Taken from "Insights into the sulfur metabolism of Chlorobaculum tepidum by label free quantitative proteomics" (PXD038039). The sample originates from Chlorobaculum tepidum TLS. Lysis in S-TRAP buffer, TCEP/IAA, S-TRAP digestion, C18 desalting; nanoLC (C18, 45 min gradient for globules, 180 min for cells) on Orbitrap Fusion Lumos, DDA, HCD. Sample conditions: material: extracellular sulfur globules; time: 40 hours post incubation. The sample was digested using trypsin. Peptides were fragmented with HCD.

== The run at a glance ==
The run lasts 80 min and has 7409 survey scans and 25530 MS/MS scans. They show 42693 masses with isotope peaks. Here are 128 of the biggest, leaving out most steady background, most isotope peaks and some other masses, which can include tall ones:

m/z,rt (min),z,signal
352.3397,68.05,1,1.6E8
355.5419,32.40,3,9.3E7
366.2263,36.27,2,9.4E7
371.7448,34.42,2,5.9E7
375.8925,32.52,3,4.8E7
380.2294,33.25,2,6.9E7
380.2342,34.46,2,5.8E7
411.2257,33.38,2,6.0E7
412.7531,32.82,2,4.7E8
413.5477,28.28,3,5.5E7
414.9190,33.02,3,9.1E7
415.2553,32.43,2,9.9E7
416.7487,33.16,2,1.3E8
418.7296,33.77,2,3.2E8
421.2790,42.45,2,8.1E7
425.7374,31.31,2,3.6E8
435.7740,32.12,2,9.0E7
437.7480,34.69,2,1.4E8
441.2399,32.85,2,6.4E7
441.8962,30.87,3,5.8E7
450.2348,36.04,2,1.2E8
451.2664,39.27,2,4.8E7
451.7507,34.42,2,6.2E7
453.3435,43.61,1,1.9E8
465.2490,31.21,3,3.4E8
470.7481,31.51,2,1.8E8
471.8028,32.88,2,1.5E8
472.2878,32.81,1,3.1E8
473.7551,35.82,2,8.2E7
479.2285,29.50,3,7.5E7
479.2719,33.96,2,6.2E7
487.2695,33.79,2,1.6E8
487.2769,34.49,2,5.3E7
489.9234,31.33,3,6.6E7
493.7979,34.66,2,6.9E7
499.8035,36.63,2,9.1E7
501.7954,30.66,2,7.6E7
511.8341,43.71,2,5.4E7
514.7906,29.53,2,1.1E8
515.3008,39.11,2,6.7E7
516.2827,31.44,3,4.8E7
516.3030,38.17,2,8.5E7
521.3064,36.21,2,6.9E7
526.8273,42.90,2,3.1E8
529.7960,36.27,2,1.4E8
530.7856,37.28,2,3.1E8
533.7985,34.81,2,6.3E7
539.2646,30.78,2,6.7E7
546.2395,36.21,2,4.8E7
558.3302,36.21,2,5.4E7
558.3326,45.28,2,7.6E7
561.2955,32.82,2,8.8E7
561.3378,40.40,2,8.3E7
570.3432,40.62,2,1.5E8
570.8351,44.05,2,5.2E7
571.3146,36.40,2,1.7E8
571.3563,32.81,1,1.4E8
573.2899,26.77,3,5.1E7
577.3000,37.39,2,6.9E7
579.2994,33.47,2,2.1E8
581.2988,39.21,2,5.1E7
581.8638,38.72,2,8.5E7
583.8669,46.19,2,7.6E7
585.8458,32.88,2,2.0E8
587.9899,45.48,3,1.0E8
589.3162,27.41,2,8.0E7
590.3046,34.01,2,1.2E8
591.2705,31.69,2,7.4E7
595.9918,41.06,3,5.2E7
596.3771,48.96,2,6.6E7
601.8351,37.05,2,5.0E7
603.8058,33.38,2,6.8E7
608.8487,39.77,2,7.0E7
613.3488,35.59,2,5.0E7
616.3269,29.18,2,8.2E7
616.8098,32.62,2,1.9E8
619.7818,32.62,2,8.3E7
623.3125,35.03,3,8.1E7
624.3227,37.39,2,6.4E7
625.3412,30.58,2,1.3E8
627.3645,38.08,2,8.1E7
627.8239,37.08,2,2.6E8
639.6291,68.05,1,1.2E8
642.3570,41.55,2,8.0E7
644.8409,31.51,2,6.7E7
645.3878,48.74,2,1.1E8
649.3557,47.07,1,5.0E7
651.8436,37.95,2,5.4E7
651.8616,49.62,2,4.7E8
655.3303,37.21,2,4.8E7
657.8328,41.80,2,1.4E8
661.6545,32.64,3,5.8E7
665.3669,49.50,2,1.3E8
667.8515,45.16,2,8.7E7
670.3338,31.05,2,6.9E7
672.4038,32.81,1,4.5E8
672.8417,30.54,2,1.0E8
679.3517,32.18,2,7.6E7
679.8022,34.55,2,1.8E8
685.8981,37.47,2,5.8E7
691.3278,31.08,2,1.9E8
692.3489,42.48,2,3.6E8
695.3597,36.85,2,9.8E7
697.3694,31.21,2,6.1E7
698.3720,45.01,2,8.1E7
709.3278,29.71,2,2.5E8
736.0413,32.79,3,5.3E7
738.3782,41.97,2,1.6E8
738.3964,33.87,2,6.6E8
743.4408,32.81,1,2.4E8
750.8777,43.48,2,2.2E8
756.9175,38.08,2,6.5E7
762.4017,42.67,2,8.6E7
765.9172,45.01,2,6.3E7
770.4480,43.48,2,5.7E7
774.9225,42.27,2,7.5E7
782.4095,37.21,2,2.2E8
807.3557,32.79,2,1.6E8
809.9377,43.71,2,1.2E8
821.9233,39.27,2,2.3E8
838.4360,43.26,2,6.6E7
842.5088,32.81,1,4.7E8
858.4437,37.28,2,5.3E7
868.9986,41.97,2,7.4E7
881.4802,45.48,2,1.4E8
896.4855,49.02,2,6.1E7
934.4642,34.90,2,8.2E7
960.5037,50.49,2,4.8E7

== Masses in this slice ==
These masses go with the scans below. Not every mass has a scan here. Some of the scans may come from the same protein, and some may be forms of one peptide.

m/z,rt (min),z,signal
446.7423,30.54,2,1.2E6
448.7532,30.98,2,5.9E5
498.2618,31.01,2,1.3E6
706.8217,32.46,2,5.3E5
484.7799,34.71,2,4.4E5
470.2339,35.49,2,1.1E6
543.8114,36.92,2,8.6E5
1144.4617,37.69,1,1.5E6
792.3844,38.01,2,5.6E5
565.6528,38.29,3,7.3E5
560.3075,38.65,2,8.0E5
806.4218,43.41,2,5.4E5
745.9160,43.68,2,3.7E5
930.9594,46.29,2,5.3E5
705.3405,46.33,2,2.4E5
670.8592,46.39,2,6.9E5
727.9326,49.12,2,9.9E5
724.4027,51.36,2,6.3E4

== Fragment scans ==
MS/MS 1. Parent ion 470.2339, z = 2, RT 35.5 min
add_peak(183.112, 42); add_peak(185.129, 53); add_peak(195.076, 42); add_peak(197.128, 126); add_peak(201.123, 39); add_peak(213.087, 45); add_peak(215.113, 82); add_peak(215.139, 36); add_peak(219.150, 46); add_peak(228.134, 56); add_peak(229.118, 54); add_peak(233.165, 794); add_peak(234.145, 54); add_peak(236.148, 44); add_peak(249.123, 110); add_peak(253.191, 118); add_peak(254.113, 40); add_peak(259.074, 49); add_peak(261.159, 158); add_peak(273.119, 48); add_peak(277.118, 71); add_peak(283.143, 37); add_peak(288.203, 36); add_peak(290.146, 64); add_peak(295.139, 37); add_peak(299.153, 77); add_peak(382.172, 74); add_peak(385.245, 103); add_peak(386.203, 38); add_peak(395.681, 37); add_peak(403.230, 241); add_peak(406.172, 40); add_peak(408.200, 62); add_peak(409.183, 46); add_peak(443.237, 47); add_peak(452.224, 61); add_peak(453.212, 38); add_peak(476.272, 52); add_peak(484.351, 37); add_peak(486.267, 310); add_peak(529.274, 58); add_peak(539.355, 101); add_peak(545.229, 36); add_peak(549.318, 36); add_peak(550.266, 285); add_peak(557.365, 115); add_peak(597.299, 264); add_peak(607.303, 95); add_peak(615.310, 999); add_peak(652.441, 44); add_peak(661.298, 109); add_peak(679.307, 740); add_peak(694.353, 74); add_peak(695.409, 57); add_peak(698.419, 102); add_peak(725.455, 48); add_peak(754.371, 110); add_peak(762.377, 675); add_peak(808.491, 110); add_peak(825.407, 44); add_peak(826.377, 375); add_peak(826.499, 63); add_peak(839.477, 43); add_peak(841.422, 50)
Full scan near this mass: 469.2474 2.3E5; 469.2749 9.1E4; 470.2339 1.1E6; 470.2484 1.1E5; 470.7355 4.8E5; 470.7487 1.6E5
Proposed peptides:
1) LFEM(ox)LDR (0.99)
Peak annotations: 615.310 y5-CH4SO, 233.165 a2, 679.307 y5, 762.377 y6-CH4SO, 826.377 y6, 486.267 y4-CH4SO, 550.266 y4, 403.230 y3, 261.159 b2, 661.298 y5-H2O, 290.146 y2, 273.119 y2-NH3, 386.203 y3-NH3

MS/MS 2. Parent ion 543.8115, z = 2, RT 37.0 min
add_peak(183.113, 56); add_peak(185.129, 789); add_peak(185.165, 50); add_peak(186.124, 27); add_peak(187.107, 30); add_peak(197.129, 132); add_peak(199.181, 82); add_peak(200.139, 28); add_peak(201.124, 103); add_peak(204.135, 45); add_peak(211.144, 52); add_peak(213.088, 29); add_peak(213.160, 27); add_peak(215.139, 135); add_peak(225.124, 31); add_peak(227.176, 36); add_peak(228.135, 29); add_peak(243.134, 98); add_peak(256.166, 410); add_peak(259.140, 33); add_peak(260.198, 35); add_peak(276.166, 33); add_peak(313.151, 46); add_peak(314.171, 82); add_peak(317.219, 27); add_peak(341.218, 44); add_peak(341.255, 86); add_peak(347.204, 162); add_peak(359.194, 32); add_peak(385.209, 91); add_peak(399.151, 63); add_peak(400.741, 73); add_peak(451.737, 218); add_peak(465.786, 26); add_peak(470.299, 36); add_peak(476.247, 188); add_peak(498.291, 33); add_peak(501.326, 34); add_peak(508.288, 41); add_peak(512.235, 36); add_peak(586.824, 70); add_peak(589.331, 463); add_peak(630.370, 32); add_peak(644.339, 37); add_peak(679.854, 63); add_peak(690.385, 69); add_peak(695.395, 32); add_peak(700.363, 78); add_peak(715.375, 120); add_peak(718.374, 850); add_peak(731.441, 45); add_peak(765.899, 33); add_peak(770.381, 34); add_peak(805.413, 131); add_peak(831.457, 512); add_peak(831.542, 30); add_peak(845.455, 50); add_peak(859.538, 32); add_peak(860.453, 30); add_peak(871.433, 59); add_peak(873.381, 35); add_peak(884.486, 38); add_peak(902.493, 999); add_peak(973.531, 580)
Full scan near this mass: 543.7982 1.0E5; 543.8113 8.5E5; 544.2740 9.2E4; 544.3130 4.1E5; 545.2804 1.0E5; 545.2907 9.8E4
Proposed peptides:
1) IAALEIEATR (0.99)
Peak annotations: 902.493 y8, 718.374 y6, 185.129 b2, 973.531 y9, 831.457 y7, 589.331 y5, 256.166 b3, 476.247 y4, 347.204 y3, 215.139 LE-CO internal, 243.134 LE internal, 385.209 AALE internal, 314.171 ALE internal, 700.363 y6-H2O, 884.486 y8-H2O, 470.299 a5, 498.291 b5, 276.166 y2, 259.140 y2-NH3, 225.124 LE-H2O internal

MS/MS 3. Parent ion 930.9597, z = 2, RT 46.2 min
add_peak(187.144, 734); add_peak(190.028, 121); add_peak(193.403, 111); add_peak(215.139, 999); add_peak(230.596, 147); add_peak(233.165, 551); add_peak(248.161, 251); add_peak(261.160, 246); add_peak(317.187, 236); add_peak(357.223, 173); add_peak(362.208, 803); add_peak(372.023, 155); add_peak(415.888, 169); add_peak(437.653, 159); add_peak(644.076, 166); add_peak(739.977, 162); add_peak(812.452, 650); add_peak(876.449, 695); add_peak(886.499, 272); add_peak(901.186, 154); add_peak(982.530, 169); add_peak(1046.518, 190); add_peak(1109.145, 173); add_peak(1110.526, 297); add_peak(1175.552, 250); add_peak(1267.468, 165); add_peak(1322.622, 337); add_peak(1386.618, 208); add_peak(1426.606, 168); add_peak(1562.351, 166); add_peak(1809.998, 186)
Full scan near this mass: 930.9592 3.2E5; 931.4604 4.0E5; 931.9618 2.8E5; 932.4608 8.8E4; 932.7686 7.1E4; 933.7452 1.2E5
Proposed peptides:
1) TIFIFESM(ox)PEAM(ox)ALTK (0.90)
Peak annotations: 215.139 b2, 362.208 b3, 187.144 a2, 876.449 y8, 812.452 y8-CH4SO, 233.165 IF-CO internal, 1322.622 y12-CH4SO, 1110.526 y10, 248.161 y2, 261.160 IF internal, 1386.618 y12, 1046.518 y10-CH4SO

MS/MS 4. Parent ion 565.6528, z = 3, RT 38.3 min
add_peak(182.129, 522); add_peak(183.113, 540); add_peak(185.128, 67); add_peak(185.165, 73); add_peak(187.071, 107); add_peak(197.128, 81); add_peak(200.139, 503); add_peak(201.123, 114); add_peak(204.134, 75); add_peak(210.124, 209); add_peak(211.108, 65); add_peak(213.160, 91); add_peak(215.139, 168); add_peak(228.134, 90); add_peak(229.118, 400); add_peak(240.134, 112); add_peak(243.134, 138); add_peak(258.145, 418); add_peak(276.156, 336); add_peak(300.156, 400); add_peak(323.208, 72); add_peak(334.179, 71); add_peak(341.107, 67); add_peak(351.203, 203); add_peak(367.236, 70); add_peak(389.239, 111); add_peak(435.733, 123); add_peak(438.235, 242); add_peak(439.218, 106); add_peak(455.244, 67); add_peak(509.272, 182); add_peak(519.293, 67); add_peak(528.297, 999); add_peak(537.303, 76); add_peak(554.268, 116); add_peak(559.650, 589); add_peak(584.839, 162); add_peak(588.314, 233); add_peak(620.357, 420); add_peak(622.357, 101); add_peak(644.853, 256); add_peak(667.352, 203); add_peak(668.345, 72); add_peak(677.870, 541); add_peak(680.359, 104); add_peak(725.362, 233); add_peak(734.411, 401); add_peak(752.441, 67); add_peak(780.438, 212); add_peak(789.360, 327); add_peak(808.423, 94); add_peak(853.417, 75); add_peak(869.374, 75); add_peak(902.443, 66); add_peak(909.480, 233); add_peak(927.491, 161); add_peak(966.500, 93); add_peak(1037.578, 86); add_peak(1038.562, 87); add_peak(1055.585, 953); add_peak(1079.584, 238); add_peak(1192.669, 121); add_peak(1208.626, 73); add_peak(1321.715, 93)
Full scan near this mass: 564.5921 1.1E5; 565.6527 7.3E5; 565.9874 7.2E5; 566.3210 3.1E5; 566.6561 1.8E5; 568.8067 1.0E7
Proposed peptides:
1) QVLDAIPGRNELIEK (0.99)
Peak annotations: 528.297 y9++, 1055.585 y9, 559.650 parent-H2O+++, 677.870 y12++, 200.139 a2, 620.357 y11++, 258.145 y2-H2O, 734.411 y13++, 300.156 LDA internal, 229.118 LD internal, 276.156 y2, 644.853 b12-H2O++, 438.235 b4-H2O, 588.314 b11-H2O++, 210.124 b2-H2O, 667.352 PGRNEL internal, 509.272 b5-H2O, 215.139 EL-CO internal, 584.839 y10++, 243.134 EL internal, 554.268 PGRNE internal, 201.123 LD-CO internal, 389.239 y3, 187.071 DA internal, 439.218 b4-NH3, 622.357 b6-H2O, 213.160 VL internal, 228.134 b2, 1038.562 y9-NH3, 1037.578 y9-H2O, 185.165 VL-CO internal, 323.208 b3-H2O, 185.128 AI internal, 519.293 y9-H2O++, 211.108 b2-NH3

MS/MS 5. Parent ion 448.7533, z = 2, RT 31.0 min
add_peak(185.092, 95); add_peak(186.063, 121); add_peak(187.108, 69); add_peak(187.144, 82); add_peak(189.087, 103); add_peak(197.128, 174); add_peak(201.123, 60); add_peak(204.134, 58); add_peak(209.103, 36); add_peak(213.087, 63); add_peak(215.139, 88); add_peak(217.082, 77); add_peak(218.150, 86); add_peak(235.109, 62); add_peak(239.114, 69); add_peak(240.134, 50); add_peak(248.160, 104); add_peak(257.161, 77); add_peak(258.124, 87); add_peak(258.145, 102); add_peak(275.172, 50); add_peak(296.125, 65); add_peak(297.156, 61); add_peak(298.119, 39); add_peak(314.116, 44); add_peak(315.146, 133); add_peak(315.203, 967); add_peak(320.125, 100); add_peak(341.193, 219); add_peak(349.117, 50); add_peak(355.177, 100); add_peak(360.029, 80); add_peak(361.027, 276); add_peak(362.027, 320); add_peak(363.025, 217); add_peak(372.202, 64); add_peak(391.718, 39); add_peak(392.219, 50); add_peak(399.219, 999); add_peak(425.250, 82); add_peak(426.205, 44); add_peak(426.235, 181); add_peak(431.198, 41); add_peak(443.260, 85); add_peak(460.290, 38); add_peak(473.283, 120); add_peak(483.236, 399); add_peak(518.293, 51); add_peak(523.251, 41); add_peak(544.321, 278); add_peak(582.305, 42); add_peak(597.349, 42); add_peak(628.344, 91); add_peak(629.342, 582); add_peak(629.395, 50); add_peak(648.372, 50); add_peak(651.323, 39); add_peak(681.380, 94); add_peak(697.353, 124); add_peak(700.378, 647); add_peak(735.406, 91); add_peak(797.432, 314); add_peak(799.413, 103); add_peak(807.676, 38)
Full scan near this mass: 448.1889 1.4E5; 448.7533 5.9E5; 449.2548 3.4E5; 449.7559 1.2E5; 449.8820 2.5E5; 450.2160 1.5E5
Proposed peptides:
1) VPAWQPAK (0.99)
Peak annotations: 399.219 y7++, 315.203 y3, 700.378 y6, 629.342 y5, 483.236 PAWQ internal, 797.432 y7, 426.235 y4-NH3, 197.128 b2, 315.146 WQ internal, 355.177 PAW internal, 258.124 AW internal, 218.150 y2, 443.260 y4, 425.250 y4-H2O, 297.156 QPA internal, 201.123 y2-NH3, 582.305 b5, 651.323 PAWQPA internal

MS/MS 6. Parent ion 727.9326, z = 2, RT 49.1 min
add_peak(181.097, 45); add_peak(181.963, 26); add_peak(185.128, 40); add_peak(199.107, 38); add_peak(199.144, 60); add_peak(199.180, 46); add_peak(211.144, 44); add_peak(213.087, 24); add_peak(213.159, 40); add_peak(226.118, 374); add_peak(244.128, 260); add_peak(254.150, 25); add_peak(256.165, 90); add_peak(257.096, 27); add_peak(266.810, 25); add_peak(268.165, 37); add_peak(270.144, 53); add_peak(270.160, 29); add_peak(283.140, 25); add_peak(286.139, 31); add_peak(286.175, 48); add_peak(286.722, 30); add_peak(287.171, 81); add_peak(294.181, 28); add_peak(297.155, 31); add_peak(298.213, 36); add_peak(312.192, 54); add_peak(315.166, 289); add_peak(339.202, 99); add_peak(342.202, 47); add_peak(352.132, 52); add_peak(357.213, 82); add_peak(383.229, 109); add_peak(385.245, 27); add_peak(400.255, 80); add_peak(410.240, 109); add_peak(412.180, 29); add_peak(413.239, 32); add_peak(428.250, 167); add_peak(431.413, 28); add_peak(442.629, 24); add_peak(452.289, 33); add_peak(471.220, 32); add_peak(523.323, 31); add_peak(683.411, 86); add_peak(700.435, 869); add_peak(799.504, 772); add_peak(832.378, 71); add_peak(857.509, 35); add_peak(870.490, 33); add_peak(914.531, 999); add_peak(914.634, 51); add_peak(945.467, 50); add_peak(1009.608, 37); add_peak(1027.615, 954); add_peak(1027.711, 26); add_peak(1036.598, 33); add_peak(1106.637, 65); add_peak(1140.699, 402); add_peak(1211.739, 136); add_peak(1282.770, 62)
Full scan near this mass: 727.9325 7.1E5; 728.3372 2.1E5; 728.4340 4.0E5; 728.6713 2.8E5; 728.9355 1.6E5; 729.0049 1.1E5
Proposed peptides:
1) ATAALLDVPTTLLR (0.99)
Peak annotations: 914.531 y8, 1027.615 y9, 700.435 y6, 799.504 y7, 1140.699 y10, 226.118 b3-H2O, 315.166 b4, 244.128 b3, 428.250 b5, 1211.739 y11, 410.240 b5-H2O, 256.165 AAL internal, 683.411 y6-NH3, 357.213 TAAL internal, 287.171 a4, 400.255 y7++, 1282.770 y12, 342.202 LLD internal, 181.097 PT-H2O internal, 185.128 AL internal, 199.107 PT internal, 1009.608 y9-H2O, 298.213 ALL internal, 413.239 ALLD internal, 523.323 b6-H2O, 297.155 b4-H2O

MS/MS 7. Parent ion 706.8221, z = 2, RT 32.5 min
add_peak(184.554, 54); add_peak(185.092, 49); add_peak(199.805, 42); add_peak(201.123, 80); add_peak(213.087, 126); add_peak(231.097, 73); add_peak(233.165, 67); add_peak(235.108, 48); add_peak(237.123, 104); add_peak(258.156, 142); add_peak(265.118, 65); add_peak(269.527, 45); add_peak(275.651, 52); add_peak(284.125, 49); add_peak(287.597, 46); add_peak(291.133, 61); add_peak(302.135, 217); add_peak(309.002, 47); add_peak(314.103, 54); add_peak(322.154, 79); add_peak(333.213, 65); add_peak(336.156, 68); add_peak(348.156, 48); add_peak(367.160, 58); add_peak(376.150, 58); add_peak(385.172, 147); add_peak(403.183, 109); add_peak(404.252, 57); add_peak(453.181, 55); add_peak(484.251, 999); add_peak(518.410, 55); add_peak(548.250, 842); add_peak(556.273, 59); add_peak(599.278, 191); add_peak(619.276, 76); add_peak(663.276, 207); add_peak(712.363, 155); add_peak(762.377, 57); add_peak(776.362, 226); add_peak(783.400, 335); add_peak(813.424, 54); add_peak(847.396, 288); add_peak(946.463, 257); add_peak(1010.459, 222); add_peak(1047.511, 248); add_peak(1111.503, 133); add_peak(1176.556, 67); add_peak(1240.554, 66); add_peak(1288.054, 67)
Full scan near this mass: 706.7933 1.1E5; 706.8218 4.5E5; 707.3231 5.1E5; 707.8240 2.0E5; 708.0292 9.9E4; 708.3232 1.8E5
Proposed peptides:
1) TAETYALDPEM(ox)R (0.99)
Peak annotations: 484.251 y4-CH4SO, 548.250 y4, 783.400 y7-CH4SO, 847.396 y7, 946.463 y8-CH4SO, 1047.511 y9-CH4SO, 776.362 y6, 1010.459 y8, 302.135 b3, 663.276 y5, 599.278 y5-CH4SO, 712.363 y6-CH4SO, 385.172 b4-H2O, 258.156 y2-CH4SO, 1111.503 y9, 403.183 b4, 322.154 y2, 619.276 b6-H2O, 336.156 TYA internal, 1176.556 y10-CH4SO, 1240.554 y10, 284.125 b3-H2O

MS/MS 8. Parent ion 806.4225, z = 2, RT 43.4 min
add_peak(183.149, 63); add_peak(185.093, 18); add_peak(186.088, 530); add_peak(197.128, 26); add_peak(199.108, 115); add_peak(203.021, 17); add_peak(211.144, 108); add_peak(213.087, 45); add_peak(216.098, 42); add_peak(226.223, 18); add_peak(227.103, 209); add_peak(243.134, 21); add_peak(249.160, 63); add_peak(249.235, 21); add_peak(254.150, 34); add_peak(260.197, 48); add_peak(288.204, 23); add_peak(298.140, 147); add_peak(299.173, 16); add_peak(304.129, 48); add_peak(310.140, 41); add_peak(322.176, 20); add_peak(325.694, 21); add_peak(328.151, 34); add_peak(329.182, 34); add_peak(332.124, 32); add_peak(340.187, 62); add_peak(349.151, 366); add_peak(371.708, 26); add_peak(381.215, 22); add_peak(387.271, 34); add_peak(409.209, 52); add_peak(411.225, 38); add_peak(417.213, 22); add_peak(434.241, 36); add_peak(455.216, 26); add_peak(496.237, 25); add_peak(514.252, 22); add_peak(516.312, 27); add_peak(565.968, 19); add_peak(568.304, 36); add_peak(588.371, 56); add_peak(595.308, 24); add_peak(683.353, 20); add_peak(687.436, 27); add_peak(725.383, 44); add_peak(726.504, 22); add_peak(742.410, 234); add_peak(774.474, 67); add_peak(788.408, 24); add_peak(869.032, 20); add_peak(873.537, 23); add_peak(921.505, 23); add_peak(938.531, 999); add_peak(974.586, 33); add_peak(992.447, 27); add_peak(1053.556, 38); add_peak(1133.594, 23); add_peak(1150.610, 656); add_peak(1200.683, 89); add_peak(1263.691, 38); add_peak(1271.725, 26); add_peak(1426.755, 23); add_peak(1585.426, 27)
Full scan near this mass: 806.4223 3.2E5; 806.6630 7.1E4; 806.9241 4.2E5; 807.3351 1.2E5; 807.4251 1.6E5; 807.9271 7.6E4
Proposed peptides:
1) GQYLPDPVPEEVLR (0.99)
Peak annotations: 938.531 y8, 1150.610 y10, 186.088 b2, 349.151 b3, 742.410 y6, 227.103 PE internal, 199.108 PE-CO internal, 211.144 LP internal, 183.149 LP-CO internal, 409.209 PDPV internal, 213.087 PD internal, 725.383 y6-NH3, 310.140 PDP internal, 1053.556 y9, 1263.691 y11, 387.271 y3, 332.124 b3-NH3, 516.312 y4, 455.216 VPEE internal, 197.128 PV internal, 1133.594 y10-NH3, 921.505 y8-NH3, 288.204 y2, 1426.755 y12, 185.093 PD-CO internal

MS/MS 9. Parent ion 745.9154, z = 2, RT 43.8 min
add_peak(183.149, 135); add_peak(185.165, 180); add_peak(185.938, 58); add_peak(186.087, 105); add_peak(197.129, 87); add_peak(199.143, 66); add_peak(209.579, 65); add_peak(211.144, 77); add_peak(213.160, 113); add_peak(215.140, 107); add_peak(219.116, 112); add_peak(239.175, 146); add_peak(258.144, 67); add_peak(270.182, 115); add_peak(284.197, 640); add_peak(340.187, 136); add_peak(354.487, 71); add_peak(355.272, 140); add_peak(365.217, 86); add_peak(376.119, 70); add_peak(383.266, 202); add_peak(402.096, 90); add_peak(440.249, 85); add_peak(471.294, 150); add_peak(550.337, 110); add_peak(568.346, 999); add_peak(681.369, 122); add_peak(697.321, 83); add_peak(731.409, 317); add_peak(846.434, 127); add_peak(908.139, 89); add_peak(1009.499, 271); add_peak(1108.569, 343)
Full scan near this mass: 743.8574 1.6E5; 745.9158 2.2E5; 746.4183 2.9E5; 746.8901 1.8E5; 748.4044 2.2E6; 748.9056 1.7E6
Proposed peptides:
1) VALVVYDYPPGLGK (0.99)
Peak annotations: 568.346 y6, 284.197 b3, 1108.569 y10, 731.409 y7, 1009.499 y9, 383.266 b4, 185.165 LV-CO internal, 471.294 y5, 355.272 a4, 846.434 y8, 213.160 LV internal, 365.217 PPGL internal, 199.143 VV internal

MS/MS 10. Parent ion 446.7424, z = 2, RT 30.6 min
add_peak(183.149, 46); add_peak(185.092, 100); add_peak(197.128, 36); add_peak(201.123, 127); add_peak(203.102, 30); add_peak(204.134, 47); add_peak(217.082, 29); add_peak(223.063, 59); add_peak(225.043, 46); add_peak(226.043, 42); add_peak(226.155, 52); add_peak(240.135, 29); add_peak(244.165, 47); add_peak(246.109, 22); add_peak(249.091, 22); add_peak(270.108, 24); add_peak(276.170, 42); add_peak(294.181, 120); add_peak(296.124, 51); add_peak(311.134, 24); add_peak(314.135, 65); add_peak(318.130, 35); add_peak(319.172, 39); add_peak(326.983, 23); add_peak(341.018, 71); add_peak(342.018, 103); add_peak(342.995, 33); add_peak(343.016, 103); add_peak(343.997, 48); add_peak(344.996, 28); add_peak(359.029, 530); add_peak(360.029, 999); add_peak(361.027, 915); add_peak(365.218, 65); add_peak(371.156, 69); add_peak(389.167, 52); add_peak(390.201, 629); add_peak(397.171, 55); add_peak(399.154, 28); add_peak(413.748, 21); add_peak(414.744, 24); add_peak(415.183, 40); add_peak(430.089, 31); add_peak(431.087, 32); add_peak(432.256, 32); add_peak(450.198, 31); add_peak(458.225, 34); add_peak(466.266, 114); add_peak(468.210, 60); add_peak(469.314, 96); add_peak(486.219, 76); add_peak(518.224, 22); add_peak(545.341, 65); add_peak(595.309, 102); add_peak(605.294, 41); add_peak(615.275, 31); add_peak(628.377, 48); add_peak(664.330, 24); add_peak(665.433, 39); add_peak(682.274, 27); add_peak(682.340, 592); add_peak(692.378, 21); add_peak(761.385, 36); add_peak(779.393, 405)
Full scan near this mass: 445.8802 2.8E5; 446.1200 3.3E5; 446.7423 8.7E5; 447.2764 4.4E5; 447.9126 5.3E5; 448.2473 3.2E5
Proposed peptides:
1) IPSETAFK (0.99)
Peak annotations: 390.201 y7++, 682.340 y6, 779.393 y7, 294.181 y2, 466.266 y4, 595.309 y5, 486.219 PSETA internal, 314.135 PSE internal, 365.218 y3, 389.167 SETA internal, 296.124 PSE-H2O internal, 183.149 a2, 276.170 y2-H2O, 415.183 PSET internal, 761.385 y7-H2O, 318.130 SET internal, 664.330 y6-H2O

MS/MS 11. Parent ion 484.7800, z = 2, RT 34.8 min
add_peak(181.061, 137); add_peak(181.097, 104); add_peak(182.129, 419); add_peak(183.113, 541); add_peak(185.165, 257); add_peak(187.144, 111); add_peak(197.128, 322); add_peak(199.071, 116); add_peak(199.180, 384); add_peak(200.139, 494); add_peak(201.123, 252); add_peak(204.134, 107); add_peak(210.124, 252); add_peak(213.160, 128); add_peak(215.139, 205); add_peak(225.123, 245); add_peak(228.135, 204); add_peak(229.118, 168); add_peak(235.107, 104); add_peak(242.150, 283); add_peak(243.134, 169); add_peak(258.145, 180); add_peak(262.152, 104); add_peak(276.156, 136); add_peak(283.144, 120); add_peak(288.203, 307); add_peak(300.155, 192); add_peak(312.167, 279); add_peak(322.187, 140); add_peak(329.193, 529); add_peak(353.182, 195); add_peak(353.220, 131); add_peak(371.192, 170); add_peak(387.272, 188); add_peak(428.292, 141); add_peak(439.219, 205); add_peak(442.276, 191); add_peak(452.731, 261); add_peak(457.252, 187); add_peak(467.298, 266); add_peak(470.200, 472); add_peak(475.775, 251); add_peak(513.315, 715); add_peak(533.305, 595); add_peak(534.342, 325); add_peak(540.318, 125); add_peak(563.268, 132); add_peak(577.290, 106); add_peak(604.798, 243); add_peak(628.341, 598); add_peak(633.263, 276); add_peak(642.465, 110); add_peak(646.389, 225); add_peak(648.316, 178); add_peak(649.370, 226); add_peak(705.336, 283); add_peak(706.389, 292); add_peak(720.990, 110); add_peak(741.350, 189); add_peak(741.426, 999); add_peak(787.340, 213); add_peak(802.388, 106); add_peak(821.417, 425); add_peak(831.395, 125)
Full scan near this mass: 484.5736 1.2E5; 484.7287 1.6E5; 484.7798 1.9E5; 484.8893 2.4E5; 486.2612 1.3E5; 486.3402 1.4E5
Proposed peptides:
1) QVLDAIPGR (0.99)
Peak annotations: 741.426 y7, 513.315 y5, 628.341 y6, 329.193 y3, 200.139 a2, 312.167 y3-NH3, 210.124 b2-H2O, 475.775 parent-H2O++, 439.219 b4-NH3, 228.135 b2, 300.155 LDA internal, 442.276 y4

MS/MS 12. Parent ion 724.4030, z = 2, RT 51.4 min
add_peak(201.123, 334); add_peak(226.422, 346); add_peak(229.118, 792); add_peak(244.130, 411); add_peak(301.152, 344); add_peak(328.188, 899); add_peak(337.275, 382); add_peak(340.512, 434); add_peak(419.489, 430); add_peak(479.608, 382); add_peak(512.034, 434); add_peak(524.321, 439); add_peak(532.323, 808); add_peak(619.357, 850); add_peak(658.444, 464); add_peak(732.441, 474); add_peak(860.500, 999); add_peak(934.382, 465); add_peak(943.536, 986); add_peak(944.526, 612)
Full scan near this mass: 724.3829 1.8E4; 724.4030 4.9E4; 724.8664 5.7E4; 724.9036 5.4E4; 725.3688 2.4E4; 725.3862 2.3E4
Proposed peptides:
1) IDVLM(ox)QLSPIFR (0.99)
Peak annotations: 860.500 y7, 943.536 y8-CH4SO, 328.188 b3, 619.357 y5, 532.323 y4, 229.118 b2, 732.441 y6, 201.123 a2

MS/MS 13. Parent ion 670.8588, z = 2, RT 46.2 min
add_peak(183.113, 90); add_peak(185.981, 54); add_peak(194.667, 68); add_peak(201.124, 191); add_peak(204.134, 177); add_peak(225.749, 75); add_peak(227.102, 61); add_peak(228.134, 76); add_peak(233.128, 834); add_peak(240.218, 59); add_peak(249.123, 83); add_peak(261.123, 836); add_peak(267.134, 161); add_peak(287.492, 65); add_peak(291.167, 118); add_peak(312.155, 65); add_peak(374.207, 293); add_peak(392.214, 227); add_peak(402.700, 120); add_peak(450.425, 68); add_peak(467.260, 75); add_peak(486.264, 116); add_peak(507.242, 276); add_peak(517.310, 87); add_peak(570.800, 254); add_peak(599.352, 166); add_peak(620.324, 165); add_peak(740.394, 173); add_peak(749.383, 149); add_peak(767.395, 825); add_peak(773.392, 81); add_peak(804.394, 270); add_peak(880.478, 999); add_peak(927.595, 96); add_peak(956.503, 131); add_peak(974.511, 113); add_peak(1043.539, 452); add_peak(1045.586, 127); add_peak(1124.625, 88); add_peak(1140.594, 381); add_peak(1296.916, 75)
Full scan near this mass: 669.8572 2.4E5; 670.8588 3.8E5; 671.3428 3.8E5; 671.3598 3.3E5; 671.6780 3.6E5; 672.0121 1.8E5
Proposed peptides:
1) SLPYIFIDTSGK (0.99)
Peak annotations: 880.478 y8, 261.123 PY internal, 233.128 PY-CO internal, 767.395 y7, 1043.539 y9, 1140.594 y10, 374.207 y4-H2O, 507.242 y5, 570.800 y10++, 392.214 y4, 201.124 b2, 204.134 y2, 620.324 y6, 749.383 y7-H2O, 291.167 y3, 183.113 b2-H2O

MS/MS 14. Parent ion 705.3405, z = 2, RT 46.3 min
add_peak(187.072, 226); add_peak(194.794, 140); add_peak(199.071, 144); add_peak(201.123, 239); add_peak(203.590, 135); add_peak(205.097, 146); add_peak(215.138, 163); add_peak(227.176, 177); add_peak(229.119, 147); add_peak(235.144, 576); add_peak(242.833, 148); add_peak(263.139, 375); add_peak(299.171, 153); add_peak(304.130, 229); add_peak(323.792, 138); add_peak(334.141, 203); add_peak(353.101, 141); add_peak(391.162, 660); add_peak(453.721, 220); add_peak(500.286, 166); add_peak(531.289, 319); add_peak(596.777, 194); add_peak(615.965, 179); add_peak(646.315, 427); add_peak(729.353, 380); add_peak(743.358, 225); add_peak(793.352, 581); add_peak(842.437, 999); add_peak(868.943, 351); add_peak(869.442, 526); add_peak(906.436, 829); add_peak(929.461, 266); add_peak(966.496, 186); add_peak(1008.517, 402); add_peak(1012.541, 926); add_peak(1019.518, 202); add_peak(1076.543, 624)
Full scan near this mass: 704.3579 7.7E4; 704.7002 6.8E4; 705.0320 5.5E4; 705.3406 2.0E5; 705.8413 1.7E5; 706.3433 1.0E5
Proposed peptides:
1) DAFGILM(ox)DQLDR (0.99)
Peak annotations: 842.437 y7-CH4SO, 1012.541 y9-CH4SO, 906.436 y7, 391.162 b4, 1076.543 y9, 793.352 y6, 646.315 y5, 729.353 y6-CH4SO, 531.289 y4, 187.072 b2, 453.721 y7++, 334.141 b3, 1019.518 y8

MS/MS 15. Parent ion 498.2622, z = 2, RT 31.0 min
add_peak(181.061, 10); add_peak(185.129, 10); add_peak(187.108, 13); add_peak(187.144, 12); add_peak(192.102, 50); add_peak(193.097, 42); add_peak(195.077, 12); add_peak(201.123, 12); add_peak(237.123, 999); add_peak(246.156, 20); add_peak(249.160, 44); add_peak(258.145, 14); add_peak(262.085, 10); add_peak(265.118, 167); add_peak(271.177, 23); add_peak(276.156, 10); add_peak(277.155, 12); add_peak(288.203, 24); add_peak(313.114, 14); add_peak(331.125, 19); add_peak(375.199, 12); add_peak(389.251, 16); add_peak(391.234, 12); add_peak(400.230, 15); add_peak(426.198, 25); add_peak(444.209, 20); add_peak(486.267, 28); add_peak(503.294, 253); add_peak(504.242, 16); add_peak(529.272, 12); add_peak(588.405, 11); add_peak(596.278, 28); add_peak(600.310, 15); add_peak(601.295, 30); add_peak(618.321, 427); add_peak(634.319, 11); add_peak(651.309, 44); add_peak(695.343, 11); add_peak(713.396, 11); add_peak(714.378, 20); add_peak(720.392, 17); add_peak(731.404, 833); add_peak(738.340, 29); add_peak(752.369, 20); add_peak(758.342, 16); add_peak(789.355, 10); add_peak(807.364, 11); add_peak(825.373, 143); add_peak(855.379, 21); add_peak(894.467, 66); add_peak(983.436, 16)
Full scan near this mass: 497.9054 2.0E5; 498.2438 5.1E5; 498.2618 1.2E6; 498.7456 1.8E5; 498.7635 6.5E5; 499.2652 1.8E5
Proposed peptides:
1) TYIDNTIR (0.99)
Peak annotations: 237.123 a2, 731.404 y6, 618.321 y5, 503.294 y4, 265.118 b2, 894.467 y7, 249.160 YI-CO internal, 601.295 y5-NH3, 486.267 y4-NH3, 288.203 y2, 271.177 y2-NH3, 714.378 y6-NH3, 444.209 IDNT internal, 331.125 DNT internal, 389.251 y3, 600.310 y5-H2O, 313.114 DNT-H2O internal, 277.155 YI internal, 713.396 y6-H2O

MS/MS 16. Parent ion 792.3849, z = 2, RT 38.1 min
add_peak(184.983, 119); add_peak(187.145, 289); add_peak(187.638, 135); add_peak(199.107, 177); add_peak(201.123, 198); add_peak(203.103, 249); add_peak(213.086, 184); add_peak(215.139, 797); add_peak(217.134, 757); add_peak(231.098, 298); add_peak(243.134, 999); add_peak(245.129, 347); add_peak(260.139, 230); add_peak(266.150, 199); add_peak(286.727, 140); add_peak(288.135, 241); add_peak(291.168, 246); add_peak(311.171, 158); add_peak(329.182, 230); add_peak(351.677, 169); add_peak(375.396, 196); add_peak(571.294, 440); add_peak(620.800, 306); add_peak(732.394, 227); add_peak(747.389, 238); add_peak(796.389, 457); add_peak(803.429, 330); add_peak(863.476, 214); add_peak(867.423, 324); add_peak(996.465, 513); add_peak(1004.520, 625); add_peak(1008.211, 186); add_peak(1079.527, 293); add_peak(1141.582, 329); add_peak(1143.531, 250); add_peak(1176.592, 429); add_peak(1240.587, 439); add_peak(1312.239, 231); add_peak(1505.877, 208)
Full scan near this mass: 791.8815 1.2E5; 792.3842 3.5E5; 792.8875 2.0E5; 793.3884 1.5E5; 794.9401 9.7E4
Proposed peptides:
1) IETPFEAGTM(ox)SIGSK (0.99)
Peak annotations: 243.134 b2, 215.139 a2, 996.465 y10, 796.389 y8, 1240.587 y12, 1176.592 y12-CH4SO, 803.429 y9-CH4SO, 867.423 y9, 620.800 y12++, 1143.531 y11, 291.168 y3, 732.394 y8-CH4SO

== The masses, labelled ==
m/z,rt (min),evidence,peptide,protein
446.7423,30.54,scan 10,IPSETAFK,bchH-3
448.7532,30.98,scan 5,VPAWQPAK,prolyl oligopeptidase (Q8KCV9)
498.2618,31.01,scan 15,TYIDNTIR,bchH-3
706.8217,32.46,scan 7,TAETYALDPEM(ox)R,bchH-3
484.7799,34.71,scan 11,QVLDAIPGR,prolyl oligopeptidase (Q8KCV9)
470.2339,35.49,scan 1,LFEM(ox)LDR,bchH-3
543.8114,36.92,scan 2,IAALEIEATR,Transcriptional regulator (Q8KC57)
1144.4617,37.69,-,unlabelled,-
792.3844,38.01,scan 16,IETPFEAGTM(ox)SIGSK,prolyl oligopeptidase (Q8KCV9)
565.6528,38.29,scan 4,QVLDAIPGRNELIEK,prolyl oligopeptidase (Q8KCV9)
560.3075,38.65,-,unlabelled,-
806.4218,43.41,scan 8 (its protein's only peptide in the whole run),GQYLPDPVPEEVLR,"5,6-dimethylbenzimidazole synthase (Q8KDV7) (rests on one peptide)"
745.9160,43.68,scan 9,VALVVYDYPPGLGK,bchH-3
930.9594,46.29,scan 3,TIFIFESM(ox)PEAM(ox)ALTK,bchH-3
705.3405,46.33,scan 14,DAFGILM(ox)DQLDR,bchH-3
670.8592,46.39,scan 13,SLPYIFIDTSGK,bchH-3
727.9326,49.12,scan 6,ATAALLDVPTTLLR,bchH-3
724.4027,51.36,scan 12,IDVLM(ox)QLSPIFR,bchH-3

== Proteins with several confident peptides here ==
- Scans 1, 3, 6, 7, 9, 10, 12, 13, 14 and 15: 10 peptides of magnesium chelatase (bchH-3, H2VFJ9). These scans cover residues 85-100, 250-257, 408-421, 423-436, 458-464, 746-757, 887-894, 971-994 and 1206-1217 of its 1271 residues.
- Scans 4, 5, 11 and 16: 4 peptides of prolyl oligopeptidase (CT1301, Q8KCV9). These scans cover residues 45-59, 369-383 and 634-641 of its 695 residues.